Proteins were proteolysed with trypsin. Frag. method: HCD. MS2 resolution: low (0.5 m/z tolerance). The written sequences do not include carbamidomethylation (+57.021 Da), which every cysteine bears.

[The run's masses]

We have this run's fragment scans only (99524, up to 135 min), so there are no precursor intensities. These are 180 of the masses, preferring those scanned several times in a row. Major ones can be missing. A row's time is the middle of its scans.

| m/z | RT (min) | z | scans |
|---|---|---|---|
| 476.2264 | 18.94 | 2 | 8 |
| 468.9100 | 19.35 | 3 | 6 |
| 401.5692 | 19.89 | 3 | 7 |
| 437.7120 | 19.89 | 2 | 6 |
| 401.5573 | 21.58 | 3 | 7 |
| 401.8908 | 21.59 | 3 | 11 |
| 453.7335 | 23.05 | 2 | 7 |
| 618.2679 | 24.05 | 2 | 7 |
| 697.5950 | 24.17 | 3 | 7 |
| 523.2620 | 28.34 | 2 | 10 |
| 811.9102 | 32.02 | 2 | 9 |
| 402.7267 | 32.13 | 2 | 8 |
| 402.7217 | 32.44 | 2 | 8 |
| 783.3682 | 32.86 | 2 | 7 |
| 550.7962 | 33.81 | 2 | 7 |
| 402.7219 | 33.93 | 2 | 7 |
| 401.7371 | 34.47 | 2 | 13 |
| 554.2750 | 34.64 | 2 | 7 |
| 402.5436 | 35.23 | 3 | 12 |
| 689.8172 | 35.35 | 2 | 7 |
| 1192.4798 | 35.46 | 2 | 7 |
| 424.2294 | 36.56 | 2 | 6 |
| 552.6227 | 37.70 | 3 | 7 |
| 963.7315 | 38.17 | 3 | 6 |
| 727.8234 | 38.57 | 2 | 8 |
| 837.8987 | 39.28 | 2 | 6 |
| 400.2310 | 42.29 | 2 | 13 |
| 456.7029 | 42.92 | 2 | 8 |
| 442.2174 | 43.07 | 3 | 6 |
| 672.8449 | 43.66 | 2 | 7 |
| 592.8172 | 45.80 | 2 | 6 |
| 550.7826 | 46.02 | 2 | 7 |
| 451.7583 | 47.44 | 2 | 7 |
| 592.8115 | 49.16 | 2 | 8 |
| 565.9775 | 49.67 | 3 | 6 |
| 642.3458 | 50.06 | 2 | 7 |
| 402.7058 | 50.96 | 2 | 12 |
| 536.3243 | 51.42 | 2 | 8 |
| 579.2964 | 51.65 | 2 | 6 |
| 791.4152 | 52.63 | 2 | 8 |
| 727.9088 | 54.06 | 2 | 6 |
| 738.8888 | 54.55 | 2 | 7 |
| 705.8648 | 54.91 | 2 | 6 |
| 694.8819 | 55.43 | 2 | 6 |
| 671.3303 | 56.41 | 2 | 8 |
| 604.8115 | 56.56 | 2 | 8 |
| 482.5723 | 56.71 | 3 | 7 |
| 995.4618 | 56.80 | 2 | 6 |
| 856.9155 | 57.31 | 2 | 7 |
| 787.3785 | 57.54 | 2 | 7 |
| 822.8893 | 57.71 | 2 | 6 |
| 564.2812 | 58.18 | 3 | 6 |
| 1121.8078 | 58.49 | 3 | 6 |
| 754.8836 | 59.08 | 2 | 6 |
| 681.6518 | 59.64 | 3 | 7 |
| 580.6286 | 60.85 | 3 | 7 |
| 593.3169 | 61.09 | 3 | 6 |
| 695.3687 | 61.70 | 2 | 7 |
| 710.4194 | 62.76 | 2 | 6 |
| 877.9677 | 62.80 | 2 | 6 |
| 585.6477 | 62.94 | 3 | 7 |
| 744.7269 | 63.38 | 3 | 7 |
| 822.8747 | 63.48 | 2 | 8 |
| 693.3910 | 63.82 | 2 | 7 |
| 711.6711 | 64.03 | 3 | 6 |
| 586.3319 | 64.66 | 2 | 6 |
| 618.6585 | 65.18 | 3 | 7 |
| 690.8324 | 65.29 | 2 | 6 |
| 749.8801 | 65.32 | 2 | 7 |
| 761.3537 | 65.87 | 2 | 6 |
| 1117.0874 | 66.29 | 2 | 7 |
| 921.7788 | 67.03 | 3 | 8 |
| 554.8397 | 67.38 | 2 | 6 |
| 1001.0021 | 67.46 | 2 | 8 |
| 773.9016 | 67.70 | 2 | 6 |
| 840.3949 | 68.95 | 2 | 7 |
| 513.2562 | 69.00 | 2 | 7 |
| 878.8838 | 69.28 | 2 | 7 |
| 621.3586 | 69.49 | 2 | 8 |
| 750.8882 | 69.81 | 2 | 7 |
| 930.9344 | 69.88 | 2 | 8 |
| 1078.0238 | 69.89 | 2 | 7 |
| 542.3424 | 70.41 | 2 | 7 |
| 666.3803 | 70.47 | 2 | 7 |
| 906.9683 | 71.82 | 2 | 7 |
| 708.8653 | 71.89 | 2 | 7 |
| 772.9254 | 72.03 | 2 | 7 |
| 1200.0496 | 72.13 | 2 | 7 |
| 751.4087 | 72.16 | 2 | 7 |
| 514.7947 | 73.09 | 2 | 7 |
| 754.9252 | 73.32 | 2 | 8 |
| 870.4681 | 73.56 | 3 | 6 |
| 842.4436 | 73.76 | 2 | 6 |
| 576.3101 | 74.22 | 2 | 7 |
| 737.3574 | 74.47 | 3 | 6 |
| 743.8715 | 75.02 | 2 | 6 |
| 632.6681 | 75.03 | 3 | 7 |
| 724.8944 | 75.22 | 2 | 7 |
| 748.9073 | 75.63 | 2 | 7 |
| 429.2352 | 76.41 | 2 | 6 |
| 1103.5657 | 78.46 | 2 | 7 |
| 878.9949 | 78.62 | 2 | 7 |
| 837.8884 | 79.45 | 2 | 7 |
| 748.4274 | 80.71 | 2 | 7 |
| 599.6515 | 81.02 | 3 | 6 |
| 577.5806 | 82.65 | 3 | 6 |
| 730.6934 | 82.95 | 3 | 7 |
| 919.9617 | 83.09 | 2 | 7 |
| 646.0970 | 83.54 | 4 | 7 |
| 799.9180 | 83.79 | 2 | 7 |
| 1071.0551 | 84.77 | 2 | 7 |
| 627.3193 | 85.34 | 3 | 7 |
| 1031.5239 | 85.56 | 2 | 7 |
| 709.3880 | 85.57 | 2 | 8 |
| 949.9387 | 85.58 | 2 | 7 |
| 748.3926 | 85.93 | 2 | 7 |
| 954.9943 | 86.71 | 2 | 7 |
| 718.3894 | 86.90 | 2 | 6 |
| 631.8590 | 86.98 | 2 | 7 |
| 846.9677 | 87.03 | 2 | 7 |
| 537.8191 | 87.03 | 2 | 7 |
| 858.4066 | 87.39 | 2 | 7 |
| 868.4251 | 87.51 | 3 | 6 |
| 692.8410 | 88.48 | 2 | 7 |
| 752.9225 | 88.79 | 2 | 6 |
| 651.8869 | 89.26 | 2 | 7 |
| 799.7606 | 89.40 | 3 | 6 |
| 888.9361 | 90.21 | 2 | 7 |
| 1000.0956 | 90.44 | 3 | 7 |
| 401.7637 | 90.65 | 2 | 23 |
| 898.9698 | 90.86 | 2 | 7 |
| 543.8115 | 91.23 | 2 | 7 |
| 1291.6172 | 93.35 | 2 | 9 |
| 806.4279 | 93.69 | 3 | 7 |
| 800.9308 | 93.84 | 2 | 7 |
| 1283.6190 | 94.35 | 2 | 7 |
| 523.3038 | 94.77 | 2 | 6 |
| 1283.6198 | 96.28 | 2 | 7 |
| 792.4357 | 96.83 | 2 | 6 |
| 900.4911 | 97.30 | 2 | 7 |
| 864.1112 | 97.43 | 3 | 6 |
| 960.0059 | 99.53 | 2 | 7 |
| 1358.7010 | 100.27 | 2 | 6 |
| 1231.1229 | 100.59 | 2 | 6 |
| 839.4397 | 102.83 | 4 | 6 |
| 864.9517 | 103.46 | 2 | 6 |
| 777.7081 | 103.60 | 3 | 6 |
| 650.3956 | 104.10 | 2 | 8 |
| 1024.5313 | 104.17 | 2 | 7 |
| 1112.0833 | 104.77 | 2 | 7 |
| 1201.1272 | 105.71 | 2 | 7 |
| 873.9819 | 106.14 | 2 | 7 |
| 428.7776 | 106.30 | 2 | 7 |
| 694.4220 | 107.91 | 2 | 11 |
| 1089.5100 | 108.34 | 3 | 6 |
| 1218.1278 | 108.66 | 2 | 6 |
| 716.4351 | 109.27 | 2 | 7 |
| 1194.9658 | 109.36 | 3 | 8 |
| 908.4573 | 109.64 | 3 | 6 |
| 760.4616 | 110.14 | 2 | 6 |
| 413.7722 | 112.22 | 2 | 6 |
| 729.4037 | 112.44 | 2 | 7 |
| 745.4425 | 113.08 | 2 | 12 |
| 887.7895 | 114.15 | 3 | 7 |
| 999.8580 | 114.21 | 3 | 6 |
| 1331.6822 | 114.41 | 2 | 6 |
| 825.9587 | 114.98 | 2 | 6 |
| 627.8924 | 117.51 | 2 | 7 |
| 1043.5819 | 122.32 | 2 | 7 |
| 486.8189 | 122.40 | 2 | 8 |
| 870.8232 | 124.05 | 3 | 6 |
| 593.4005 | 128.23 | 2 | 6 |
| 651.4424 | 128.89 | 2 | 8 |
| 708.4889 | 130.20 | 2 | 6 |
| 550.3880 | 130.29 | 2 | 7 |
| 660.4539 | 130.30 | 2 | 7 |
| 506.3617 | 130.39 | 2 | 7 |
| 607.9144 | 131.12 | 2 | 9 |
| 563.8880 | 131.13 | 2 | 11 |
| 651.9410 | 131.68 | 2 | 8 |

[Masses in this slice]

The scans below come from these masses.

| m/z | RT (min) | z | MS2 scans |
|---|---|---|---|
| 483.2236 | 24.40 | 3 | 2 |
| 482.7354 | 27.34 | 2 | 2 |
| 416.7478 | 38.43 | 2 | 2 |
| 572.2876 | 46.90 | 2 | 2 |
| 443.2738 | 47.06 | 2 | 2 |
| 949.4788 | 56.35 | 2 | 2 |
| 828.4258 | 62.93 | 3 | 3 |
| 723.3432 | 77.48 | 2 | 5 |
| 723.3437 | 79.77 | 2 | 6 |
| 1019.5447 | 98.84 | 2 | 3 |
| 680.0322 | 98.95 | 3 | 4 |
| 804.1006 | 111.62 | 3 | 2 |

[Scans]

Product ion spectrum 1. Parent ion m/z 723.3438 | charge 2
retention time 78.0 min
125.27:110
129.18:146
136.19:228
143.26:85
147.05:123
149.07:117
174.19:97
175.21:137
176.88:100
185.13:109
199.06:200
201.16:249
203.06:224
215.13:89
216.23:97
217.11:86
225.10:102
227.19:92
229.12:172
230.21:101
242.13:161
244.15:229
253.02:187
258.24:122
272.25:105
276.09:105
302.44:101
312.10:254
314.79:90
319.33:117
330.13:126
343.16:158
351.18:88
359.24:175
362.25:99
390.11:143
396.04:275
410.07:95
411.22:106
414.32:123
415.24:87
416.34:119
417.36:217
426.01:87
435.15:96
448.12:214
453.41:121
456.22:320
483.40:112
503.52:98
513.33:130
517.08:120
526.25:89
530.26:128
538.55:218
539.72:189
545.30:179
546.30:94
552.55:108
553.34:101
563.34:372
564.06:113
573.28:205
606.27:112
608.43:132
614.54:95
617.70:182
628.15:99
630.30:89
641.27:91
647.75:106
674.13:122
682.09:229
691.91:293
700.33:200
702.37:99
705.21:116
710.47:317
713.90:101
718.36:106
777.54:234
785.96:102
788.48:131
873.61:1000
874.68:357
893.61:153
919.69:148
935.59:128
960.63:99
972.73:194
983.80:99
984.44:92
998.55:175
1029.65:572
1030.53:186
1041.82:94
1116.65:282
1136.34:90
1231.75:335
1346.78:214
Best match: VDDSGVYFDSLTK
Estimated probability: 99%
Peak identities:
147.05  y1
563.34  y5
710.47  y6
873.61  y7
972.73  y8
1029.65  y9
1116.65  y10
1231.75  y11
1346.78  y12
674.13  y12(2+)
215.13  b2
330.13  b3
417.36  b4
573.28  b6
998.55  b9
129.18  y1-H2O
312.10  b3-H2O
456.22  b5-H2O
718.36  b7-H2O
136.19  imm(Y)
874.68  y7 isotope
1030.53  y9 isotope

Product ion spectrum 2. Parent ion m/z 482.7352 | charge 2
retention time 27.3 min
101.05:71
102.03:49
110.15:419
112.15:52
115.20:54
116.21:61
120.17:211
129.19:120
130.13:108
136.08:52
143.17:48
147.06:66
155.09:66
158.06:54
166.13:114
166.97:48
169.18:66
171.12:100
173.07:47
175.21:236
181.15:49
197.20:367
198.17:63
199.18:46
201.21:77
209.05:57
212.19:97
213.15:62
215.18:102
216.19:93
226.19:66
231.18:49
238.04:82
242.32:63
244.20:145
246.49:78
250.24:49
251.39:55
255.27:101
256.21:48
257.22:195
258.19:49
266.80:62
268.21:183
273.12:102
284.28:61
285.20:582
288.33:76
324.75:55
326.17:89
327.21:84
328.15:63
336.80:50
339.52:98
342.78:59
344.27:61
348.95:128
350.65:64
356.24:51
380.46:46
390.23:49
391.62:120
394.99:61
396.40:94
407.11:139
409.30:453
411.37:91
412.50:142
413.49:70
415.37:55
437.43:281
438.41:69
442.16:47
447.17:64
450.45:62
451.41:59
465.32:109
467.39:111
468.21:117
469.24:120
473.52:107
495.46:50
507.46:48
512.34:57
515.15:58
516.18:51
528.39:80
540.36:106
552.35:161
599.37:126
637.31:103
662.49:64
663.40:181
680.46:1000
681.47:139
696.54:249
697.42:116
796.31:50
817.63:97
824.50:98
Best match: FHQDYVR
Estimated probability: 95%
Peak identities:
175.21  y1
437.43  y3
552.35  y4
680.46  y5
409.30  y6(2+)
285.20  b2
528.39  b4
662.49  y5-H2O
257.22  a2 or y2-NH3
663.40  y5-NH3 or a5
110.15  imm(H)
136.08  imm(Y)
438.41  y3 isotope
681.47  y5 isotope

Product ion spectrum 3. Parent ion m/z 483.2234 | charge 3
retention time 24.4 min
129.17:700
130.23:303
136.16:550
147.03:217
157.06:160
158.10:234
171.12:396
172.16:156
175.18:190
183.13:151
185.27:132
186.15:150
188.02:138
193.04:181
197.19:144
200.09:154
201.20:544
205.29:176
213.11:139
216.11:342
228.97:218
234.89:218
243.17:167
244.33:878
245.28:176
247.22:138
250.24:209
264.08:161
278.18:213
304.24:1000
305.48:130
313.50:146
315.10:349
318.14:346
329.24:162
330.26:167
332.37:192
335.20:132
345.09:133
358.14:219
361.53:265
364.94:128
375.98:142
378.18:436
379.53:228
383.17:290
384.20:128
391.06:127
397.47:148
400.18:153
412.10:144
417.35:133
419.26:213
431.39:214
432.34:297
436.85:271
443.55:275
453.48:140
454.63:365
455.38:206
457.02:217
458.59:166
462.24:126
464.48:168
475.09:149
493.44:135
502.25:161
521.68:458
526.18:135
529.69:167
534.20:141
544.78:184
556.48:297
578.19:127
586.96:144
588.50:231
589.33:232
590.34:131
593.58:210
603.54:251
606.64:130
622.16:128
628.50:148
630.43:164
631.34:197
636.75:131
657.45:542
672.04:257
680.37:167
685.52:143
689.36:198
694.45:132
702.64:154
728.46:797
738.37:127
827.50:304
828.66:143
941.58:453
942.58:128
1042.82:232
Best match: AGNYTNVATHDER
Estimated probability: 99%
Peak identities:
175.18  y1
304.24  y2
419.26  y3
556.48  y4
657.45  y5
728.46  y6
364.94  y6(2+)
827.50  y7
941.58  y8
521.68  y9(2+)
603.54  y10(2+)
129.17  b2
243.17  b3
136.16  imm(Y)
828.66  y7 isotope
942.58  y8 isotope

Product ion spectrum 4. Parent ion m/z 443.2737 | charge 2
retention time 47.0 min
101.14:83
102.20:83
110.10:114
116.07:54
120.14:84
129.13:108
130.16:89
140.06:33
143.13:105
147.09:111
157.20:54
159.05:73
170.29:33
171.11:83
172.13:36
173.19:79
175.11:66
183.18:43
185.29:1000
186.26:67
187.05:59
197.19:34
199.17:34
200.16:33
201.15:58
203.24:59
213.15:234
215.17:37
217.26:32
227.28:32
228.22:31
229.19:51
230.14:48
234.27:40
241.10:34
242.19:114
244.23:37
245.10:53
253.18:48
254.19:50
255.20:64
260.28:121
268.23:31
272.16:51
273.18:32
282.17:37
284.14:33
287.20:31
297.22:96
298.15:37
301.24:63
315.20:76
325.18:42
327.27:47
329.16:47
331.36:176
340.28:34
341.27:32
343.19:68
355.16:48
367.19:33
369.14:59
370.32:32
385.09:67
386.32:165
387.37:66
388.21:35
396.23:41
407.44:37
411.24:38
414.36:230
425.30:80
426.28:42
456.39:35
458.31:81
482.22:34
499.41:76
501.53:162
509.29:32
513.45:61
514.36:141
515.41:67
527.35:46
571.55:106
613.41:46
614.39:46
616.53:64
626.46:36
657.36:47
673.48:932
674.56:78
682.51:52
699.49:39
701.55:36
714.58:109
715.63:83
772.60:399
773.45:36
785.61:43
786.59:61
Best match: IVGDGIAIK
Estimated probability: 90%
Could also be: SPSIQLIK, 5%
The fragments do not clearly separate these candidates.
Peak identities, taking the likeliest candidate:
147.09  y1
260.28  y2
331.36  y3
501.53  y5
616.53  y6
673.48  y7
772.60  y8
213.15  b2
626.46  b7
129.13  y1-H2O
185.29  a2
414.36  a5
242.19  a3 or y2-H2O
674.56  y7 isotope
773.45  y8 isotope

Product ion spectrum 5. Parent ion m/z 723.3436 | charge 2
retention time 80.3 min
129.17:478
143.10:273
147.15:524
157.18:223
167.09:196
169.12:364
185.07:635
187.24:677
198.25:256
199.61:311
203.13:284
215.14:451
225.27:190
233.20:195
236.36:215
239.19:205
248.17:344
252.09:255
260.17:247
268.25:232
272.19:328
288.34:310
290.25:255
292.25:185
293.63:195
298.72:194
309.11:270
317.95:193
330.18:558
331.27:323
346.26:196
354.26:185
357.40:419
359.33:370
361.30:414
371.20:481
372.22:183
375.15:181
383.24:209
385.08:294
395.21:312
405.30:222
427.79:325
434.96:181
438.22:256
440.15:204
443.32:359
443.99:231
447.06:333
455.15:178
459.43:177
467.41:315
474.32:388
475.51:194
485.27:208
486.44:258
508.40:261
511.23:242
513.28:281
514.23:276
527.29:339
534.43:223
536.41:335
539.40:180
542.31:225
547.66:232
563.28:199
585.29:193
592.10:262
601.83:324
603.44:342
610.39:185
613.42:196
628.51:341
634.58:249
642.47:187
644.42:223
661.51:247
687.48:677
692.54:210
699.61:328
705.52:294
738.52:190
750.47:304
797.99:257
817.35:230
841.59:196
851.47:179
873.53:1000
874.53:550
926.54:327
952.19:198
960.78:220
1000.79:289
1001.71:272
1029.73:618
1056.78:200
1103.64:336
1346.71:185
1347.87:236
The same precursor as scan 1, but 2 min later. Recurring here: that scan's b2, b3, y1, y5, y7, y9 and y12.
Best match: VDDSGVYFDSLTK
Estimated probability: 99%
Peak identities:
147.15  y1
248.17  y2
361.30  y3
563.28  y5
873.53  y7
1029.73  y9
1346.71  y12
215.14  b2
330.18  b3
474.32  b5
129.17  y1-H2O
187.24  a2
874.53  y7 isotope

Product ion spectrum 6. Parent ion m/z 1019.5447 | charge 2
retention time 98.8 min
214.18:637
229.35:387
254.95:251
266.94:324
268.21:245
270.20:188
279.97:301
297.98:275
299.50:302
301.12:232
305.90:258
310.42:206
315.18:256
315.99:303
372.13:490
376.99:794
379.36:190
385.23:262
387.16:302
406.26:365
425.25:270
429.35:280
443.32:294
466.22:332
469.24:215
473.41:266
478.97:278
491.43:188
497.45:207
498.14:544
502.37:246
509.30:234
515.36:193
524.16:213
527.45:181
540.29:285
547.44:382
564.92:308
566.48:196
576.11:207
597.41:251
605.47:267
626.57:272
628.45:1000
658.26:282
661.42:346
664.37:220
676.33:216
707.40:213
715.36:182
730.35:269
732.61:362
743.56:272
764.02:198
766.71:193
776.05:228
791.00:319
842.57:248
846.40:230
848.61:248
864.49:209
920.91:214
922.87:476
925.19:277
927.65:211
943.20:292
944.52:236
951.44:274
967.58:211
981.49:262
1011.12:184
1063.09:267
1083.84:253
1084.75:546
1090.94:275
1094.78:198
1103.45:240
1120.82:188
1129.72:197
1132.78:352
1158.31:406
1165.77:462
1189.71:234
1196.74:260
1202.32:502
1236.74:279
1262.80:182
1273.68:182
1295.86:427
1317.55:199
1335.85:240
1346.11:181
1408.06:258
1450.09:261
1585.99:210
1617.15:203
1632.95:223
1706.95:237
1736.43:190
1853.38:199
Best match: KGDEIEAVILNIDPVEQR
Estimated probability: 90%
Peak identities:
628.45  y5
1083.84  y9
1196.74  y10
1295.86  y11
301.12  b3
842.57  b8
515.36  a5
715.36  a7
743.56  y6 or b7

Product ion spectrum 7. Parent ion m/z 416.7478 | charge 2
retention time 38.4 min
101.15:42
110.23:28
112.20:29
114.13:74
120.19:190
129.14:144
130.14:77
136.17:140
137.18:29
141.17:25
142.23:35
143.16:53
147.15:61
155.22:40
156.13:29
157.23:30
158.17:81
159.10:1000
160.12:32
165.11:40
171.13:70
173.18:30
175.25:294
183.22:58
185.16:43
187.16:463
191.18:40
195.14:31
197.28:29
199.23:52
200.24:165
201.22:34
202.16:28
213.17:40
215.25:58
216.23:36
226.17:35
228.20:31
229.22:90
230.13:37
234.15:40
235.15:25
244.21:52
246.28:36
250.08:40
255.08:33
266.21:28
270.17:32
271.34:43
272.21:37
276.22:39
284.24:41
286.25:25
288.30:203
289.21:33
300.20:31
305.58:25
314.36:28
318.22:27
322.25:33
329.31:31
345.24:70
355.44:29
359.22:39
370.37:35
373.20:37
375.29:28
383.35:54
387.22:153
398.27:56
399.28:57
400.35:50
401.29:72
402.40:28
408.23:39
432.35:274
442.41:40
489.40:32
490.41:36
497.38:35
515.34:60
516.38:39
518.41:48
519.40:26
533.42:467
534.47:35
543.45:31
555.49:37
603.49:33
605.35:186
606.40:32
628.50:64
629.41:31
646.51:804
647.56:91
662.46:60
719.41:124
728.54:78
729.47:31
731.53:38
Best match: SVLTSVAR
Estimated probability: 99%
Peak identities:
175.25  y1
246.28  y2
345.24  y3
432.35  y4
533.42  y5
646.51  y6
187.16  b2
300.20  b3
401.29  b4
157.23  y1-H2O
158.17  y1-NH3
229.22  y2-NH3
515.34  y5-H2O
628.50  y6-H2O
728.54  y7-NH3
383.35  b4-H2O
159.10  a2
534.47  y5 isotope
647.56  y6 isotope
729.47  y7-NH3 isotope

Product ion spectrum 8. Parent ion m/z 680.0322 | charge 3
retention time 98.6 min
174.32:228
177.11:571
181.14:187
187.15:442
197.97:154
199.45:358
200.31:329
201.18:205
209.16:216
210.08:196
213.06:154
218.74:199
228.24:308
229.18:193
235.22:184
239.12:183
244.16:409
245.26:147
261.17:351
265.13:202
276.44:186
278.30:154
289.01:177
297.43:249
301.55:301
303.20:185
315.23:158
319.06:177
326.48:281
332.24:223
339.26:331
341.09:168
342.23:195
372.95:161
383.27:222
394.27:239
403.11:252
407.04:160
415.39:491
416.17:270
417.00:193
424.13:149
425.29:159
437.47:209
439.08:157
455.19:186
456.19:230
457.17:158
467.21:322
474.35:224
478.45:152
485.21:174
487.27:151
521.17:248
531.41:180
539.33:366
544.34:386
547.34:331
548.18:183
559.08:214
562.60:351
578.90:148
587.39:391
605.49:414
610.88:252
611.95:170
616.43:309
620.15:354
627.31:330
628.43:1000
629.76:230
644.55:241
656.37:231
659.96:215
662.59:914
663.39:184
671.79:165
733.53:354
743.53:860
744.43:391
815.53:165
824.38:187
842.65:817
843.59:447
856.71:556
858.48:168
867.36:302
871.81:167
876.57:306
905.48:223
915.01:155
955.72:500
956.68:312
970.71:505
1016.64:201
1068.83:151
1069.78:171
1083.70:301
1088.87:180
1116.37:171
The same neutral mass as scan 6, in a different charge state and at about the same time. The peaks in common include scan 6's b8, y5 and y9.
Best match: KGDEIEAVILNIDPVEQR
Estimated probability: 99%
Peak identities:
531.41  y4
628.43  y5
856.71  y7
970.71  y8
1083.70  y9
842.65  b8
478.45  b9(2+)
1068.83  b10
644.55  a6
743.53  y6 or b7
955.72  b9 or y17(2+)
843.59  b8 isotope

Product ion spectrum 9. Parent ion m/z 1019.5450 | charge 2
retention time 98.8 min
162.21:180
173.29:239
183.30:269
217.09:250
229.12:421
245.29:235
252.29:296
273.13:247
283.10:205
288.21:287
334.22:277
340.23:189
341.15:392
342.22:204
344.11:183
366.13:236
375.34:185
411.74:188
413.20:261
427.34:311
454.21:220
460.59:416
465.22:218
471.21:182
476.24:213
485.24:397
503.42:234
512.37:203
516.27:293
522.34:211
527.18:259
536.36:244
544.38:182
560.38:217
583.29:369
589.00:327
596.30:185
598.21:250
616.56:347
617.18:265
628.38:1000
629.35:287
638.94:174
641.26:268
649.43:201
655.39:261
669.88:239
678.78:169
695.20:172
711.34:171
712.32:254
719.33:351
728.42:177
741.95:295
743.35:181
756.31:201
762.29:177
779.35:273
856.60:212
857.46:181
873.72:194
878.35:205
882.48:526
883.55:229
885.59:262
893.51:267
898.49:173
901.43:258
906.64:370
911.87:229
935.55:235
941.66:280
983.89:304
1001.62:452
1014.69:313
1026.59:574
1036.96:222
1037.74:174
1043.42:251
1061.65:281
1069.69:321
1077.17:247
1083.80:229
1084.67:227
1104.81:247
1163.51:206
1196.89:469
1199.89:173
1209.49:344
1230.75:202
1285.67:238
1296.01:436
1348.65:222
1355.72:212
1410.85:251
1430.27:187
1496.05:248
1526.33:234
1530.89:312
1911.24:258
The same precursor as scan 6 and at about the same time. Recurring here: that scan's y5, y9, y10 and y11.
Best match: KGDEIEAVILNIDPVEQR
Estimated probability: 90%
Peak identities:
628.38  y5
856.60  y7
1083.80  y9
1196.89  y10
1296.01  y11
1496.05  y13
1410.85  b13
655.39  b6-NH3
743.35  y6 or b7
629.35  y5 isotope

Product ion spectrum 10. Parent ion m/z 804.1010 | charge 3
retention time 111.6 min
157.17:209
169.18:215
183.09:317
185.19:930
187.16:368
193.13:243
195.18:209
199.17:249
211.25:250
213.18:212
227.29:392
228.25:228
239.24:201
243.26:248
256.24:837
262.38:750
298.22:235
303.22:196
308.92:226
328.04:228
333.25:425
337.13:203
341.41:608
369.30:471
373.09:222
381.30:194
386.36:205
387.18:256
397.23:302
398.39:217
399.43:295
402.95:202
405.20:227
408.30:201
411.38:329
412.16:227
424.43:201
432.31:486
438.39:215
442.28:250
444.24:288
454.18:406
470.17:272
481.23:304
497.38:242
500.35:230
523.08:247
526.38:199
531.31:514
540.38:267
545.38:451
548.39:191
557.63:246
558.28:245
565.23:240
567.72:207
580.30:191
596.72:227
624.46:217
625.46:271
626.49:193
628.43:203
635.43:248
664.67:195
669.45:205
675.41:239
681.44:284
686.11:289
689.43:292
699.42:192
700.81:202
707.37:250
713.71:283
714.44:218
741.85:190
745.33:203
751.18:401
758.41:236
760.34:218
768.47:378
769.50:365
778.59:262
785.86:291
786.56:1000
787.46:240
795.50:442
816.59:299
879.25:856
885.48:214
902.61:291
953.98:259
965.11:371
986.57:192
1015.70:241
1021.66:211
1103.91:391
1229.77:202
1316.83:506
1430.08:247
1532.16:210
Best match: LAALLGDPETLSDVLAYHVVGEK
Estimated probability: 99%
Peak identities:
333.25  y3
432.31  y4
531.31  y5
902.61  y8
1015.70  y9
1229.77  y11
1316.83  y12
879.25  y16(2+)
965.11  y18(2+)
1021.66  y19(2+)
185.19  b2
256.24  b3
369.30  b4
885.48  y8-NH3
689.43  b14-H2O(2+)
157.17  a2

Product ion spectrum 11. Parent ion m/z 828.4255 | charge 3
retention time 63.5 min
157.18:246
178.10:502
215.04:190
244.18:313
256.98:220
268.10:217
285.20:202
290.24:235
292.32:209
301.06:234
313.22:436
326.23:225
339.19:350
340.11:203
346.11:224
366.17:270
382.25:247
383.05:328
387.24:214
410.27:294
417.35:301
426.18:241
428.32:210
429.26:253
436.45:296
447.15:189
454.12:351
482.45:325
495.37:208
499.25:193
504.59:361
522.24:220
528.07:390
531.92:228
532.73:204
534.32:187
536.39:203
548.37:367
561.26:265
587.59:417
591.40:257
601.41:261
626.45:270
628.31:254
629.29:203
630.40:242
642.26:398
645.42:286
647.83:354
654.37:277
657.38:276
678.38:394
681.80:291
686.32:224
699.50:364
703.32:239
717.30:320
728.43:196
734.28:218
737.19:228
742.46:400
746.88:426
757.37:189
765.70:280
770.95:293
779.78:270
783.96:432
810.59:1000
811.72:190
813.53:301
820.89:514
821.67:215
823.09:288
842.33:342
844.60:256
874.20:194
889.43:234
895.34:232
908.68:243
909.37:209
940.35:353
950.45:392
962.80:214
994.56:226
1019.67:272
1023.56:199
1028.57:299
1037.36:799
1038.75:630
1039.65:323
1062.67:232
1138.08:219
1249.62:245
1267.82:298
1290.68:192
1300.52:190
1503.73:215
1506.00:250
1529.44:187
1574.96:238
Best match: unassigned

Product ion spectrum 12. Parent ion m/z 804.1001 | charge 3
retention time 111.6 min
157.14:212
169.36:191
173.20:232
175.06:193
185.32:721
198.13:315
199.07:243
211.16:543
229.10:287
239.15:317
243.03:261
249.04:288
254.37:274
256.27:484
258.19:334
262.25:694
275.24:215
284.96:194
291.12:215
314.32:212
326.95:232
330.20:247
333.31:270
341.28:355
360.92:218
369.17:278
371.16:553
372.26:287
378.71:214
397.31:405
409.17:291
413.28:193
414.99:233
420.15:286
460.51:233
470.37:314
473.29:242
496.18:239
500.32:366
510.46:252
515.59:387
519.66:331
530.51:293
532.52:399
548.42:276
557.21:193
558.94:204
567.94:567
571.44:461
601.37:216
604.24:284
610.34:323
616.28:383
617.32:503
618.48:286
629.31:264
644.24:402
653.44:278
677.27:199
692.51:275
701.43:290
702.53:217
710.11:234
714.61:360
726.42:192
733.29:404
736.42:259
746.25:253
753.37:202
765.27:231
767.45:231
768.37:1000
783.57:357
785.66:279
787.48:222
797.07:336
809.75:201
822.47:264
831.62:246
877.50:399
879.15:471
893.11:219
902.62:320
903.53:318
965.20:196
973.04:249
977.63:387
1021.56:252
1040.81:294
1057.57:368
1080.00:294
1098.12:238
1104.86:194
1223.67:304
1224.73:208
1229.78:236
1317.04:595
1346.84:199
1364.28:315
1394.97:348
The same precursor as scan 10 and at about the same time. The peaks in common include scan 10's b3, y3, y8, y11, y12, y16(2+), y18(2+) and y19(2+).
Best match: LAALLGDPETLSDVLAYHVVGEK
Estimated probability: 90%
Peak identities:
333.31  y3
831.62  y7
902.62  y8
1229.78  y11
1317.04  y12
879.15  y16(2+)
965.20  y18(2+)
1021.56  y19(2+)
185.32  b2
256.27  b3
746.25  b15-H2O(2+)

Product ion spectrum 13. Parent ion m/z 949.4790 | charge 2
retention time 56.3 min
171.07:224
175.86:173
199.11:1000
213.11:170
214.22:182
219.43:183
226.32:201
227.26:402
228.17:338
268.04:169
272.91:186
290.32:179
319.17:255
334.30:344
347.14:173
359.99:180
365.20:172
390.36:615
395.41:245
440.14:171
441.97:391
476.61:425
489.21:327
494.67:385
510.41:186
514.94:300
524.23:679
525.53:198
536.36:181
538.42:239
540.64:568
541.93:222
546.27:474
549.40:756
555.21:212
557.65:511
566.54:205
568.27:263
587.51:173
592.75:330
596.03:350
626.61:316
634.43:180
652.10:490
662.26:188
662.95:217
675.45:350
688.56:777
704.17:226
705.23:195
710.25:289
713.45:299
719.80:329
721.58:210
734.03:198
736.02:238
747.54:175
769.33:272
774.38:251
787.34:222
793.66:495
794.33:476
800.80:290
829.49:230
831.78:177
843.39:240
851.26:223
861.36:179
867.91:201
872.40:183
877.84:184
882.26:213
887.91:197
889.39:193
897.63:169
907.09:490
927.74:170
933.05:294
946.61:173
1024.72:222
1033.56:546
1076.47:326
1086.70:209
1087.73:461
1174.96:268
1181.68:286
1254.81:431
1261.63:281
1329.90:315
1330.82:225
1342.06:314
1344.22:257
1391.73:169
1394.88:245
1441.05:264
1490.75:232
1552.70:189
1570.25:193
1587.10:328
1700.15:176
Best match: VVLPEVQTQQDDAQKAE
Estimated probability: 90%
Peak identities:
347.14  y3
546.27  y5
1261.63  y11
794.33  y14(2+)
199.11  b2
538.42  b5
747.54  b7-H2O
171.07  a2
510.41  a5

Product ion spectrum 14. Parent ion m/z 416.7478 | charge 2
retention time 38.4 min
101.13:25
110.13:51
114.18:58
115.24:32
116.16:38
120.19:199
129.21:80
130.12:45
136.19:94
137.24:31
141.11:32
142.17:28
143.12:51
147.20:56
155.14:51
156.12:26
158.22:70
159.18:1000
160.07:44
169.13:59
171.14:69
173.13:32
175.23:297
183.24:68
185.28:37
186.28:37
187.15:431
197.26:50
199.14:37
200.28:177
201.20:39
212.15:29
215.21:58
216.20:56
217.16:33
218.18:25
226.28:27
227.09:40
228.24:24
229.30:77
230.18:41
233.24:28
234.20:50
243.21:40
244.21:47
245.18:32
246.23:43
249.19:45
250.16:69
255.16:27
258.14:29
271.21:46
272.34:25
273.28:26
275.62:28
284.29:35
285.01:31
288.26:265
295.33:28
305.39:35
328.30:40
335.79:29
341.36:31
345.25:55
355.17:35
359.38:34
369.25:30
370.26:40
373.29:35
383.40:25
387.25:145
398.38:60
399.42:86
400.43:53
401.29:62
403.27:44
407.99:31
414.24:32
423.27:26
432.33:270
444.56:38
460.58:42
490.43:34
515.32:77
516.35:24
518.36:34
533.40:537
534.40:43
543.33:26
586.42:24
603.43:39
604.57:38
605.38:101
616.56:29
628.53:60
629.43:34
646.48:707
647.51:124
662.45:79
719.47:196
The same precursor as scan 7 and at about the same time. Shared peaks include scan 7's b2, b4, y1, y2, y3, y4, y5 and y6.
Best match: SVLTSVAR
Estimated probability: 99%
Peak identities:
175.23  y1
246.23  y2
345.25  y3
432.33  y4
533.40  y5
646.48  y6
187.15  b2
401.29  b4
328.30  y3-NH3
515.32  y5-H2O
169.13  b2-H2O
159.18  a2
534.40  y5 isotope
647.51  y6 isotope

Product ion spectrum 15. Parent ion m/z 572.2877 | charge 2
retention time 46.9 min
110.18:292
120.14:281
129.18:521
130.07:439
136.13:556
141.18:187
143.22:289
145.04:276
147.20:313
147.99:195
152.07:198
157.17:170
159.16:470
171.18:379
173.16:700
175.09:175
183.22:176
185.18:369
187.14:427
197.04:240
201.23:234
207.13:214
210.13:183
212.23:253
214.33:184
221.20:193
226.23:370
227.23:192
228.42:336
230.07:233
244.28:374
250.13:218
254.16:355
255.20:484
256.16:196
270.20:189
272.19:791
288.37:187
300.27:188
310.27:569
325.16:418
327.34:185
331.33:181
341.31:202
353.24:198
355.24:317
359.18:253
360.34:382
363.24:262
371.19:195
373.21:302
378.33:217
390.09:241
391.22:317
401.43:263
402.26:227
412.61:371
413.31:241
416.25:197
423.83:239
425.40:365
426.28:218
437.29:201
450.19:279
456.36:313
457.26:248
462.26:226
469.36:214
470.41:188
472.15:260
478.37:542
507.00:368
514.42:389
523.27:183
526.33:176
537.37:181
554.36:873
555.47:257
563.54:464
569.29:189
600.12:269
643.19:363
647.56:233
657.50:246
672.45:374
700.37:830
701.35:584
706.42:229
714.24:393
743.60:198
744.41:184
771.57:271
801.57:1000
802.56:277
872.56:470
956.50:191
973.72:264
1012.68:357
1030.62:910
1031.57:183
Best match: LGTATGEGFYK
Estimated probability: 99%
Peak identities:
147.20  y1
310.27  y2
514.42  y4
700.37  y6
801.57  y7
401.43  y7(2+)
872.56  y8
1030.62  y10
171.18  b2
272.19  b3
129.18  y1-H2O
956.50  y9-NH3
143.22  a2
244.28  a3
563.54  p-H2O(2+)
120.14  imm(F)
136.13  imm(Y)
802.56  y7 isotope
1031.57  y10 isotope

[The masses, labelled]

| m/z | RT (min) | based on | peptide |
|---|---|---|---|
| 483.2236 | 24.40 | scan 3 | AGNYTNVATHDER |
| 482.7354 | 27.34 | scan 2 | FHQDYVR |
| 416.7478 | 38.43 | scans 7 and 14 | SVLTSVAR |
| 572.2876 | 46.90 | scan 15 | LGTATGEGFYK |
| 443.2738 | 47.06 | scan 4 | IVGDGIAIK |
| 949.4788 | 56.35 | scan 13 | VVLPEVQTQQDDAQKAE |
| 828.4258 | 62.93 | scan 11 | unknown |
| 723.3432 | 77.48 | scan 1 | VDDSGVYFDSLTK |
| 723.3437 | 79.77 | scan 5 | VDDSGVYFDSLTK |
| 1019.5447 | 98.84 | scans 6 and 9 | KGDEIEAVILNIDPVEQR |
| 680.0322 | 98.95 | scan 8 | KGDEIEAVILNIDPVEQR |
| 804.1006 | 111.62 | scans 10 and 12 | LAALLGDPETLSDVLAYHVVGEK |